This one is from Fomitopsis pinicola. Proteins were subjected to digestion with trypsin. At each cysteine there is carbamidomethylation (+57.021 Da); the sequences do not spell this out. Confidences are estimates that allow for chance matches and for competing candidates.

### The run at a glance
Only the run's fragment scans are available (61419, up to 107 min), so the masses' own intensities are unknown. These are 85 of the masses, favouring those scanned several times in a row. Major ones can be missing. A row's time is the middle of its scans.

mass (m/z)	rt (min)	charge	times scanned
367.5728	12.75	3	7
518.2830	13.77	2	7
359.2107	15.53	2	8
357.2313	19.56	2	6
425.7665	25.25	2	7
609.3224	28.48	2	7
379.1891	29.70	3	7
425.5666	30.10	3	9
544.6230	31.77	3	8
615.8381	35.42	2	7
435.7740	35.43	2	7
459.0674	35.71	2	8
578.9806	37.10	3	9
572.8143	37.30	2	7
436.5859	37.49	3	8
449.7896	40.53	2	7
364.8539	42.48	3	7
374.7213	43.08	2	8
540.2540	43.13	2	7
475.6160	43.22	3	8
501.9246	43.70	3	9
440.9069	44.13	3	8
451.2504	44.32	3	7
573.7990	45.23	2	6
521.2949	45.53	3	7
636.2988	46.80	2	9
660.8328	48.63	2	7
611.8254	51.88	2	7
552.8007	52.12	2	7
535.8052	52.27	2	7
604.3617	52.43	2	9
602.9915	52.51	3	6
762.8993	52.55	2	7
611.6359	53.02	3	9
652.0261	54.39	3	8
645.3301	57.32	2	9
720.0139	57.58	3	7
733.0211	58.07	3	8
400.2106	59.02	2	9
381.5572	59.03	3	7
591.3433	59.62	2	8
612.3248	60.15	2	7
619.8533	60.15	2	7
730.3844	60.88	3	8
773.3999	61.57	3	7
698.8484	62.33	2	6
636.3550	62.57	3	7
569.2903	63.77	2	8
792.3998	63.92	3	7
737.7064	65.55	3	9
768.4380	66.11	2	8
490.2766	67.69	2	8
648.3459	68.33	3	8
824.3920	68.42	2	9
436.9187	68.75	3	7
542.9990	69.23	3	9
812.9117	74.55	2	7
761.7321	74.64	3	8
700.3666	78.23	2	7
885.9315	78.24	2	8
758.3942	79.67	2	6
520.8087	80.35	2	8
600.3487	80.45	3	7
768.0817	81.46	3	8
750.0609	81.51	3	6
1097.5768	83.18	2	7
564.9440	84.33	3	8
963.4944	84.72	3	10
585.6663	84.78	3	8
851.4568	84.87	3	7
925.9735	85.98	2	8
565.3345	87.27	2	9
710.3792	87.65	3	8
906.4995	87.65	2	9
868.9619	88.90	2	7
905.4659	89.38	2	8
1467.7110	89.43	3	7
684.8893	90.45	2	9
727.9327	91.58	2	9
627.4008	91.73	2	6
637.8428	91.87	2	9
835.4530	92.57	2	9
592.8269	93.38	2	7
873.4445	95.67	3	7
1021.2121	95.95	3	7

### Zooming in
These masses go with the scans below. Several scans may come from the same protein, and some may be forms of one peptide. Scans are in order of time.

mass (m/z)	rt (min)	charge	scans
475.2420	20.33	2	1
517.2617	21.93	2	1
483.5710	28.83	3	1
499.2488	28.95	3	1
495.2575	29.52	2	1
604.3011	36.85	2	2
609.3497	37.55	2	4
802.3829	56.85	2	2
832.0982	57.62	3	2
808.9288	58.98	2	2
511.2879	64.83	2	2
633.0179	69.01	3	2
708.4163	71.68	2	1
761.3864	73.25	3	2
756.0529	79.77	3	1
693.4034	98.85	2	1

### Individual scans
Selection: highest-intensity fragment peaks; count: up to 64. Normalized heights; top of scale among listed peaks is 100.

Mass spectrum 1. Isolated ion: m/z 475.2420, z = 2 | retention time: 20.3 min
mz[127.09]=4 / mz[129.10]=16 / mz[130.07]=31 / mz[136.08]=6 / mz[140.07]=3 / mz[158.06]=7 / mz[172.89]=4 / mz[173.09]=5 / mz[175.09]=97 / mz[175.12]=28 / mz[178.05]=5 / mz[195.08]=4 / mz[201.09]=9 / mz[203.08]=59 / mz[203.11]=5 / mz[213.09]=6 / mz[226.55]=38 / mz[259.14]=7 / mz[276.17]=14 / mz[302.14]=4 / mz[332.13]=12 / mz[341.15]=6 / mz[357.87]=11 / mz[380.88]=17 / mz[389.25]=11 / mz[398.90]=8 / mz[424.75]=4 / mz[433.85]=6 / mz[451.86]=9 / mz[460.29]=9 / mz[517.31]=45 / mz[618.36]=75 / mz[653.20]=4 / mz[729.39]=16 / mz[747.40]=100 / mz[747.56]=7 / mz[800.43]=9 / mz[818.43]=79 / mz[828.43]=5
Candidates, best first:
* MAETGALTR (secure, 99%)
Labelled peaks:
* 175.12 = y1
* 276.17 = y2
* 389.25 = y3
* 460.29 = y4
* 517.31 = y5
* 618.36 = y6
* 747.40 = y7
* 818.43 = y8
* 203.08 = b2
* 332.13 = b3
* 259.14 = y2-NH3
* 729.39 = y7-H2O
* 800.43 = y8-H2O
* 175.09 = a2
* 173.09 = internal-AE-CO
* 201.09 = internal-AE
* 302.14 = internal-AET

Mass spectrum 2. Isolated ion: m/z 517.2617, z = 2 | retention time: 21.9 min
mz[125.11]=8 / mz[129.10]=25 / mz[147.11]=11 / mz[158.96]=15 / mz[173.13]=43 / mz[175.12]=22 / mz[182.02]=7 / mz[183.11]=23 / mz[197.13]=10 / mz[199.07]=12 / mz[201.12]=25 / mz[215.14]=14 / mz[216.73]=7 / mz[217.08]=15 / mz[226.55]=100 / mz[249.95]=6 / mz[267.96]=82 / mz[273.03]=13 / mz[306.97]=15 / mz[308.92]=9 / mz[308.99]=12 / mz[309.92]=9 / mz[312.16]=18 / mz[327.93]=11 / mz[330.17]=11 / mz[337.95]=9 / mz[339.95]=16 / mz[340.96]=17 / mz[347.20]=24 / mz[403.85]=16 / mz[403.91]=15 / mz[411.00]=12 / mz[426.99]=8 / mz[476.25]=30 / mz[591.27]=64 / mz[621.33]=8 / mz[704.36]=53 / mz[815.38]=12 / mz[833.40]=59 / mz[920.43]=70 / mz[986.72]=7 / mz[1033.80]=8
Candidates, best first:
* LSEIDETAR (secure, 99%)
Labelled peaks:
* 175.12 = y1
* 347.20 = y3
* 476.25 = y4
* 591.27 = y5
* 704.36 = y6
* 833.40 = y7
* 920.43 = y8
* 201.12 = b2
* 815.38 = y7-H2O
* 183.11 = b2-H2O
* 312.16 = b3-H2O
* 173.13 = a2
* 199.07 = internal-SE-H2O
* 217.08 = internal-SE

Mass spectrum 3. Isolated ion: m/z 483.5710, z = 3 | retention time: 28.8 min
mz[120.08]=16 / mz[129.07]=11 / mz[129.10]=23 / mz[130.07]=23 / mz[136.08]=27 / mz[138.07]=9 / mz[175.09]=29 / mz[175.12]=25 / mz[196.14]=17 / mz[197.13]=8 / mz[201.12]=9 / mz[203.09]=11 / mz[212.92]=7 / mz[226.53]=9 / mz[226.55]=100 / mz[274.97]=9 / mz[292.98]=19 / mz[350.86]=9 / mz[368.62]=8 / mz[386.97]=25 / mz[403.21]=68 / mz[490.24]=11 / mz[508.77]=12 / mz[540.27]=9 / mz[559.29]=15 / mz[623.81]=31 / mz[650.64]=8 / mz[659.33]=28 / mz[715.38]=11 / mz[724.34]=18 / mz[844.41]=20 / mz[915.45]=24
Candidates, best first:
* MAETGALTRDPMR (secure, 99%)
Labelled peaks:
* 175.12 = y1
* 403.21 = y3
* 508.77 = y9^2
* 559.29 = y10^2
* 623.81 = y11^2
* 659.33 = y12^2
* 203.09 = b2
* 175.09 = a2

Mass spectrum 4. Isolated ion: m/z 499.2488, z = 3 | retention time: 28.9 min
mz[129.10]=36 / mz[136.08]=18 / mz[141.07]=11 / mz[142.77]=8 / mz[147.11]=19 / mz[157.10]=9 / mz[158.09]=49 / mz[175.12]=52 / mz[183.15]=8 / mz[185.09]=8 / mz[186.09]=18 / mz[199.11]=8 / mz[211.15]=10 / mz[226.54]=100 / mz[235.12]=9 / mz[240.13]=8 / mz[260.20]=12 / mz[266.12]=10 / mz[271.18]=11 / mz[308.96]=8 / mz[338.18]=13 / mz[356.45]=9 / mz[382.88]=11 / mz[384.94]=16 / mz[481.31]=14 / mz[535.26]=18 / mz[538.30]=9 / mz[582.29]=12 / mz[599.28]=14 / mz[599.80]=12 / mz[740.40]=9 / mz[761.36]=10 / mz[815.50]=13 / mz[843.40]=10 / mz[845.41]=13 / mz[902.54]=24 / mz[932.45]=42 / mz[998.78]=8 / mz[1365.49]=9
Candidates, best first:
* NAIGAHSGSYSIYR (uncertain, 50%)
* NALGAHSGSYSIYR (uncertain, 50%)
Leucine and isoleucine cannot be told apart here.
Labelled peaks for the first candidate:
* 175.12 = y1
* 338.18 = y2
* 538.30 = y4
* 845.41 = y7
* 932.45 = y8
* 535.26 = y9^2
* 599.28 = y11^2
* 186.09 = b2
* 158.09 = a2
* 271.18 = a3
* 266.12 = internal-GAH
* 136.08 = Imm-Y

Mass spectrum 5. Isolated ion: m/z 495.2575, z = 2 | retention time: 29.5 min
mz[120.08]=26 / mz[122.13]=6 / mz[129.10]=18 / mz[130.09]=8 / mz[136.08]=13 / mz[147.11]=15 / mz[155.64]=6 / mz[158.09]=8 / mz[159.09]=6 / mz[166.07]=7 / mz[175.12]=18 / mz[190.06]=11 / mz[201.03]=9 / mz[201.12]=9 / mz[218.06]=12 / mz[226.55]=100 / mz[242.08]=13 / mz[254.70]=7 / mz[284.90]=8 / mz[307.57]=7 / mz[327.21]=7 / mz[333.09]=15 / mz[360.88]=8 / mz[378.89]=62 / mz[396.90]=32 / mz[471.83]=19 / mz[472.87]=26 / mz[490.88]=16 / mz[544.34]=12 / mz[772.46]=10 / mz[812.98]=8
Candidates, best first:
* GCDIALAAAK (probable, 90%)
Labelled peaks:
* 147.11 = y1
* 544.34 = y6
* 772.46 = y8
* 218.06 = b2
* 333.09 = b3
* 129.10 = y1-H2O
* 130.09 = y1-NH3
* 201.12 = y2-NH3
* 190.06 = a2

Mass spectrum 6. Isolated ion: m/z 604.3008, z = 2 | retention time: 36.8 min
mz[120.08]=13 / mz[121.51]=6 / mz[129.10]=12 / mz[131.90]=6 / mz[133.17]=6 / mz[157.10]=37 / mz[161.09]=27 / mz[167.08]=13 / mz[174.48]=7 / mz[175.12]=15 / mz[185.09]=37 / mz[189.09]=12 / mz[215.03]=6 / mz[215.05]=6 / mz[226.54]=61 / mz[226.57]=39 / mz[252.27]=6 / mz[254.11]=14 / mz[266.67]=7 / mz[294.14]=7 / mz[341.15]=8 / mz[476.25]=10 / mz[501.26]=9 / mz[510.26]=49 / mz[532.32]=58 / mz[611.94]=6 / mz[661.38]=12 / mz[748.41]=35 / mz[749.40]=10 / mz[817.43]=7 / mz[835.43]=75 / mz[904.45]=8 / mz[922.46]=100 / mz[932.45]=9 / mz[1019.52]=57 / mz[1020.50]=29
Candidates, best first:
* TSPSSSEPFLR (secure, 99%)
Labelled peaks:
* 175.12 = y1
* 532.32 = y4
* 661.38 = y5
* 748.41 = y6
* 835.43 = y7
* 922.46 = y8
* 1019.52 = y9
* 510.26 = y9^2
* 189.09 = b2
* 817.43 = y7-H2O
* 904.45 = y8-H2O
* 501.26 = y9-H2O^2
* 161.09 = a2
* 157.10 = internal-SP-CO
* 167.08 = internal-SP-H2O
* 185.09 = internal-SP
* 120.08 = Imm-F

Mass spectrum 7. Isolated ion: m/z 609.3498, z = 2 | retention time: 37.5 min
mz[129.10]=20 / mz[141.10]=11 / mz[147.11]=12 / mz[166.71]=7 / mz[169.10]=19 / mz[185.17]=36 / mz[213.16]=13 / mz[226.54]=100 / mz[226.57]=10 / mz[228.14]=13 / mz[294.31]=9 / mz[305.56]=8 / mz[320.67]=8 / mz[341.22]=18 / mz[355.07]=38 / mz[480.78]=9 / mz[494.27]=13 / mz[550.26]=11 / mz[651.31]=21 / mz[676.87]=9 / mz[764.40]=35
Candidates, best first:
* IVQILTM(ox)QQK (secure, 99%)
Labelled peaks:
* 147.11 = y1
* 550.26 = y4
* 651.31 = y5
* 764.40 = y6
* 213.16 = b2
* 341.22 = b3
* 129.10 = y1-H2O
* 494.27 = y8-H2O^2
* 185.17 = a2

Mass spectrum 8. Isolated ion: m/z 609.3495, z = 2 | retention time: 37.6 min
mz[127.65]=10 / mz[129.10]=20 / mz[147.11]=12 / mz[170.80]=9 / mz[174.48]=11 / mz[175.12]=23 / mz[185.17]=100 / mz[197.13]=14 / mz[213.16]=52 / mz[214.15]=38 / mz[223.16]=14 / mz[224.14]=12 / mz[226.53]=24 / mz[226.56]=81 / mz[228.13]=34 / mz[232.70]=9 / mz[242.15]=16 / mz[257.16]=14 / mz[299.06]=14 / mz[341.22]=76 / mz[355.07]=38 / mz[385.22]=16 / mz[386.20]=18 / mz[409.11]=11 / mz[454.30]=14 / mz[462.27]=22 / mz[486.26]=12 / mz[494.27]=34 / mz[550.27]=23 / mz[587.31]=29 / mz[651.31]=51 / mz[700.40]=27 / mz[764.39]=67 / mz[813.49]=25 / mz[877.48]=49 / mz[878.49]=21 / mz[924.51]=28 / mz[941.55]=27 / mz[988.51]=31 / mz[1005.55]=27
Same precursor as scan 7 and at about the same time. Shared peaks include scan 7's b2, b3, y1, y4, y5 and y6.
Candidates, best first:
* IVQILTM(ox)QQK (secure, 99%)
Labelled peaks:
* 147.11 = y1
* 550.27 = y4
* 651.31 = y5
* 764.39 = y6
* 877.48 = y7
* 1005.55 = y8
* 213.16 = b2
* 341.22 = b3
* 454.30 = b4
* 129.10 = y1-H2O
* 257.16 = y2-H2O
* 385.22 = y3-H2O
* 386.20 = y3-NH3
* 700.40 = y6-CH4SO
* 813.49 = y7-CH4SO
* 941.55 = y8-CH4SO
* 988.51 = y8-NH3
* 494.27 = y8-H2O^2
* 185.17 = a2
* 214.15 = internal-QI-CO
* 228.13 = internal-VQ
* 242.15 = internal-QI

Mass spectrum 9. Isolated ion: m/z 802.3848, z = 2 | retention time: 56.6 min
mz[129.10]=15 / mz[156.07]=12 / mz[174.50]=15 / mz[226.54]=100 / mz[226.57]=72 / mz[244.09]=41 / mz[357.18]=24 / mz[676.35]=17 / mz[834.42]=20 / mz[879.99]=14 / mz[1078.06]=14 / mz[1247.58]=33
Candidates, best first:
* QDLPNAMSAAEITDK (probable, 90%)
Labelled peaks:
* 676.35 = y6
* 834.42 = y8
* 1247.58 = y12
* 244.09 = b2
* 357.18 = b3
* 129.10 = y1-H2O

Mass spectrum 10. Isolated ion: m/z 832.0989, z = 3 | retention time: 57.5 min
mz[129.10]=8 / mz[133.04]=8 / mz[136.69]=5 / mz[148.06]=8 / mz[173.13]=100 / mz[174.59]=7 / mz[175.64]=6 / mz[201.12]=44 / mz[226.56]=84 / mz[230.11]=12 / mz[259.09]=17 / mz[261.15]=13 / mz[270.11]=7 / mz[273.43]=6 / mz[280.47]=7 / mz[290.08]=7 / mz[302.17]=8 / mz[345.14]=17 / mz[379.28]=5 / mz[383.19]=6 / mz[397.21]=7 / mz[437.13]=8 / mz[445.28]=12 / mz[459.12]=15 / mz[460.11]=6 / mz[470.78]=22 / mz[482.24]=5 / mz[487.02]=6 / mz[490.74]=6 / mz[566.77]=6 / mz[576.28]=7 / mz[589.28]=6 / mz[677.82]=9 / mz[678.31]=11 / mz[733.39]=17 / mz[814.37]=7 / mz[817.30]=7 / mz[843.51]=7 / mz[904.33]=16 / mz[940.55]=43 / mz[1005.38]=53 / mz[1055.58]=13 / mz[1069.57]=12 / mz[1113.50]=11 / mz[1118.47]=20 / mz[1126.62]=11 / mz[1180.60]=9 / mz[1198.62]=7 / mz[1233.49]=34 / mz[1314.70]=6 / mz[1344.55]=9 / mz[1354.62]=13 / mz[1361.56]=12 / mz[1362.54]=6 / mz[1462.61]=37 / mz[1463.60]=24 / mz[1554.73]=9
Candidates, best first:
* SLPLRNPDGTESTADPGVEIAINK (probable, 90%)
Labelled peaks:
* 261.15 = y2
* 445.28 = y4
* 843.51 = y8
* 940.55 = y9
* 470.78 = y9^2
* 1055.58 = y10
* 1126.62 = y11
* 1314.70 = y13
* 201.12 = b2
* 1180.60 = b11
* 1554.73 = b15
* 129.10 = y1-H2O
* 173.13 = a2
* 270.11 = internal-PDG
* 383.19 = internal-PGVE

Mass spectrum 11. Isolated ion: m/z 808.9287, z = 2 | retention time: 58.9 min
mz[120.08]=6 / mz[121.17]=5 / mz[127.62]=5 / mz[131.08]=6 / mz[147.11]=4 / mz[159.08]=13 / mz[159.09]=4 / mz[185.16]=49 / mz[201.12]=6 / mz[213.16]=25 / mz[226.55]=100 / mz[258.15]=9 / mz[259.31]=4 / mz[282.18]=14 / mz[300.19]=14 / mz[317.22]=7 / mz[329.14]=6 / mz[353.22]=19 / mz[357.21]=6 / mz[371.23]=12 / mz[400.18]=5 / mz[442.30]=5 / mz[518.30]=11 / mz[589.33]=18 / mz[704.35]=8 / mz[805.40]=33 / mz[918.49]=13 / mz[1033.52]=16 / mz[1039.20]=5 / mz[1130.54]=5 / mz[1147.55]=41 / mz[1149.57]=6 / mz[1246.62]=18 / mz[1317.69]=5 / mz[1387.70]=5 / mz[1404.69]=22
Candidates, best first:
* VISAVNDITDASNGLK (secure, 99%)
Labelled peaks:
* 147.11 = y1
* 317.22 = y3
* 518.30 = y5
* 589.33 = y6
* 704.35 = y7
* 805.40 = y8
* 918.49 = y9
* 1033.52 = y10
* 1147.55 = y11
* 1246.62 = y12
* 1404.69 = y14
* 213.16 = b2
* 300.19 = b3
* 371.23 = b4
* 1130.54 = y11-NH3
* 282.18 = b3-H2O
* 353.22 = b4-H2O
* 185.16 = a2
* 131.08 = internal-SA-CO
* 159.08 = internal-SA
* 201.12 = internal-IS
* 258.15 = internal-SAV
* 329.14 = internal-VND
* 400.18 = internal-AVND

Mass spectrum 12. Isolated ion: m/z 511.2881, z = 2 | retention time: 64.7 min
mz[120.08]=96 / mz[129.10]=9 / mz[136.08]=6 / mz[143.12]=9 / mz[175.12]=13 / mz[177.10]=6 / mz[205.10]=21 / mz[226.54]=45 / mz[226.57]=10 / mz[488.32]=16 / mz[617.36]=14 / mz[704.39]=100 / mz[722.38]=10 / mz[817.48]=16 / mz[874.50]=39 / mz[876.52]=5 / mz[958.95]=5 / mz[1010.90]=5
Candidates, best first:
* FGISESLLR (secure, 99%)
Labelled peaks:
* 175.12 = y1
* 488.32 = y4
* 617.36 = y5
* 704.39 = y6
* 817.48 = y7
* 874.50 = y8
* 205.10 = b2
* 177.10 = a2
* 120.08 = Imm-F

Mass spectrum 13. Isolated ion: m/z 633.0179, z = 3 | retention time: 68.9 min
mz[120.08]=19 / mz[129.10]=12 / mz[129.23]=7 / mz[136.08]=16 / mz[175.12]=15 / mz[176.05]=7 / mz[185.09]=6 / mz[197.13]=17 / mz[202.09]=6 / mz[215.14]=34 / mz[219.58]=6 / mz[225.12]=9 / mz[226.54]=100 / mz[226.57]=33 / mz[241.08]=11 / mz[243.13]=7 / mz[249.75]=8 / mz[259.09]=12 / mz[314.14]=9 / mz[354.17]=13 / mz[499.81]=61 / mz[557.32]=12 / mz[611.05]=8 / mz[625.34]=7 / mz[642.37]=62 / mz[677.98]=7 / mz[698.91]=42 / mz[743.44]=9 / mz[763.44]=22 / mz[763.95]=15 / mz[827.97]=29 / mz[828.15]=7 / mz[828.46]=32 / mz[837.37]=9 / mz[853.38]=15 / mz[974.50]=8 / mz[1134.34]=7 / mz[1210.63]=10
Candidates, best first:
* ELEELGLDVRPSIAVTR (secure, 99%)
Labelled peaks:
* 175.12 = y1
* 743.44 = y7
* 499.81 = y9^2
* 557.32 = y10^2
* 642.37 = y12^2
* 698.91 = y13^2
* 763.44 = y14^2
* 827.97 = y15^2
* 243.13 = b2
* 225.12 = b2-H2O
* 354.17 = b3-H2O
* 215.14 = a2
* 185.09 = internal-PS
* 241.08 = internal-EE-H2O
* 259.09 = internal-EE

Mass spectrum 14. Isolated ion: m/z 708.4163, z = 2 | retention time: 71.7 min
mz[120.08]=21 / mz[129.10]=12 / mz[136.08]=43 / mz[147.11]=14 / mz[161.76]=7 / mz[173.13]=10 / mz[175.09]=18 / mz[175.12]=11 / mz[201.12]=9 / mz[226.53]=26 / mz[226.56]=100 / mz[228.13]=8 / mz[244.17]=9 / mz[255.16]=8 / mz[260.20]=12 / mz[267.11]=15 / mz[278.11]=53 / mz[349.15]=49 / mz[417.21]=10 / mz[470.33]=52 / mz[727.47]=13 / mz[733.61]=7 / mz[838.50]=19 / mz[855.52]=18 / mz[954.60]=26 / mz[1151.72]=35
Candidates, best first:
* YNAIVQSGIPILK (secure, 99%)
Labelled peaks:
* 147.11 = y1
* 260.20 = y2
* 470.33 = y4
* 727.47 = y7
* 855.52 = y8
* 954.60 = y9
* 278.11 = b2
* 349.15 = b3
* 129.10 = y1-H2O
* 838.50 = y8-NH3
* 228.13 = internal-VQ
* 136.08 = Imm-Y

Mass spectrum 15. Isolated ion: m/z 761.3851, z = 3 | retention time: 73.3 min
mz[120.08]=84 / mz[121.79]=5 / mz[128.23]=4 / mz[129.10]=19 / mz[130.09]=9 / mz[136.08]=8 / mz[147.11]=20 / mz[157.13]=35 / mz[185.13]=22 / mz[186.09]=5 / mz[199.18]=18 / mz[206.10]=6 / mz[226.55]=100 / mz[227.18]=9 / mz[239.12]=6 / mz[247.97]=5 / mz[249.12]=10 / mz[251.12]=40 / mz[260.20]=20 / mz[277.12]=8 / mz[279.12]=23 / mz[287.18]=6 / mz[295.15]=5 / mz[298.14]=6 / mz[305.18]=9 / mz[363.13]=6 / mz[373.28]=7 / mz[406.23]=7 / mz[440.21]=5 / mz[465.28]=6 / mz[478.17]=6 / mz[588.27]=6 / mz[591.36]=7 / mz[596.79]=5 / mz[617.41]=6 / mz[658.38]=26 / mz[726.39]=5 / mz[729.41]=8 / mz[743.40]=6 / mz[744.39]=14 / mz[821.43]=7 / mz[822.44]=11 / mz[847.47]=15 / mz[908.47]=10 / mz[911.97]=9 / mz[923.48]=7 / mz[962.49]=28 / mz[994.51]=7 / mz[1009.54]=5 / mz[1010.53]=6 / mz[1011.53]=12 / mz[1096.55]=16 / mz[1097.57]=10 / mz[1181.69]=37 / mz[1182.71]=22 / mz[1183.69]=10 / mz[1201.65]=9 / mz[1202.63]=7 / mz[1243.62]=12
Candidates, best first:
* ALFEDTGGM(ox)YPELITRPDIK (probable, 90%)
Labelled peaks:
* 147.11 = y1
* 260.20 = y2
* 1181.69 = y10
* 591.36 = y10^2
* 185.13 = b2
* 129.10 = y1-H2O
* 130.09 = y1-NH3
* 157.13 = a2
* 363.13 = internal-TGGM(ox)
* 120.08 = Imm-F
* 136.08 = Imm-Y
Likely co-fragmented peptide: MFFSTSYPAELTK [z=2] - b2 279.12, y6 658.38, y8 908.47, y10 1096.55, y11 1243.62

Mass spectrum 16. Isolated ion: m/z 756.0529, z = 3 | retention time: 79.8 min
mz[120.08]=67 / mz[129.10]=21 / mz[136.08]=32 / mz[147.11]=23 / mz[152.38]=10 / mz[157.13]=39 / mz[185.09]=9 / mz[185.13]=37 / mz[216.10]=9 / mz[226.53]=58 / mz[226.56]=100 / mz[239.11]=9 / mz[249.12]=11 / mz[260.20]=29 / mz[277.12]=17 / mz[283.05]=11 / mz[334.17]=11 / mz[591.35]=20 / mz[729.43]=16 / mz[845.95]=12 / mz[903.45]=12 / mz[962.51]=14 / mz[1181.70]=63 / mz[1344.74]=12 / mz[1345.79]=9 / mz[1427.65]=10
Against scan 15, the neutral mass is about 16.00 Da lighter. Recurring here: scan 15's b2, y1, y2, y10 and y10^2.
Candidates, best first:
* ALFEDTGGMYPELITRPDIK (probable, 90%)
Labelled peaks:
* 147.11 = y1
* 260.20 = y2
* 729.43 = y6
* 1181.70 = y10
* 591.35 = y10^2
* 1344.74 = y11
* 845.95 = y15^2
* 903.45 = y16^2
* 185.13 = b2
* 129.10 = y1-H2O
* 157.13 = a2
* 216.10 = internal-TGG
* 249.12 = internal-FE-CO
* 277.12 = internal-FE
* 120.08 = Imm-F
* 136.08 = Imm-Y

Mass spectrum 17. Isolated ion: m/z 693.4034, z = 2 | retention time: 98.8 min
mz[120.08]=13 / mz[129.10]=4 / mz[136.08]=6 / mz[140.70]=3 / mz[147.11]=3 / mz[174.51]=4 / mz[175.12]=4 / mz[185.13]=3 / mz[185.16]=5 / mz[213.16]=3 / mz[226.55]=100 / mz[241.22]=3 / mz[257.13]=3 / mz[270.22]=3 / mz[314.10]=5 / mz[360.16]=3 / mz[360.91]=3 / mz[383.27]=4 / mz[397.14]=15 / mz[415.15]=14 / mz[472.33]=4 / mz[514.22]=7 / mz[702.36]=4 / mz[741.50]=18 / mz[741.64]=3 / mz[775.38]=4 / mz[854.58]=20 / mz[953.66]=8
Candidates, best first:
* (ac)-SDSTVIGIVLIAR (probable, 90%)
Labelled peaks:
* 175.12 = y1
* 472.33 = y4
* 741.50 = y7
* 854.58 = y8
* 953.66 = y9
* 314.10 = b3-H2O
* 415.15 = b4-H2O
* 514.22 = b5-H2O
* 383.27 = internal-VIGI

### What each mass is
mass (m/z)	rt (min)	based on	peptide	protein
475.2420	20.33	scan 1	MAETGALTR	Bax inhibitor family protein (S8EEA3)
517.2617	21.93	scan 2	LSEIDETAR	Cyclohydrolase (S8FGM9)
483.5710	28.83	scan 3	MAETGALTRDPMR	Bax inhibitor family protein (S8EEA3)
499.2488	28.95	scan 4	NAIGAHSGSYSIYR (I or L uncertain)	Cyclohydrolase (S8FGM9)
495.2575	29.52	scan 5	GCDIALAAAK	Phosphoglycerate mutase-like protein (S8EAL3)
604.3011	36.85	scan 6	TSPSSSEPFLR	Phosphoglycerate mutase-like protein (S8EAL3)
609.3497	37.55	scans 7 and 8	IVQILTM(ox)QQK	Bax inhibitor family protein (S8EEA3)
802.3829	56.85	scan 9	QDLPNAMSAAEITDK	ADP-ribosylation factor (A0A165SV90)
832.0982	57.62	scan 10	SLPLRNPDGTESTADPGVEIAINK	Cyclohydrolase (S8FGM9)
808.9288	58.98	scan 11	VISAVNDITDASNGLK	Phosphoglycerate mutase-like protein (S8EAL3)
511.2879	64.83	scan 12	FGISESLLR	Cyclohydrolase (S8FGM9)
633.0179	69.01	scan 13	ELEELGLDVRPSIAVTR	Cyclohydrolase (S8FGM9)
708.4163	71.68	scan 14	YNAIVQSGIPILK	Cyclohydrolase (S8FGM9)
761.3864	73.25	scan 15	ALFEDTGGM(ox)YPELITRPDIK	Cyclohydrolase (S8FGM9)
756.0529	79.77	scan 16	ALFEDTGGMYPELITRPDIK	Cyclohydrolase (S8FGM9)
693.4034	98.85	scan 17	(ac)-SDSTVIGIVLIAR	Phosphoglycerate mutase-like protein (S8EAL3)

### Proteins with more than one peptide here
- Scans 1, 3, 7 and 8: 3 peptides of Bax inhibitor family protein (FOMPIDRAFT_1023245, S8EEA3, Fomitopsis schrenkii). These scans cover residues 295-307 and 323-332 of its 334 residues.
- Scans 2, 4, 10, 12, 13, 14, 15 and 16: 7 peptides of Cyclohydrolase (FOMPIDRAFT_1031947, S8FGM9, Fomitopsis schrenkii). These scans cover residues 153-166, 221-237, 242-250, 264-287, 303-311, 313-332 and 477-489 of its 539 residues.
- Scans 5, 6, 11 and 17: 4 peptides of Phosphoglycerate mutase-like protein (FOMPIDRAFT_55544, S8EAL3, Fomitopsis schrenkii). These scans cover residues 2-14, 254-269, 312-322 and 384-393 of its 477 residues.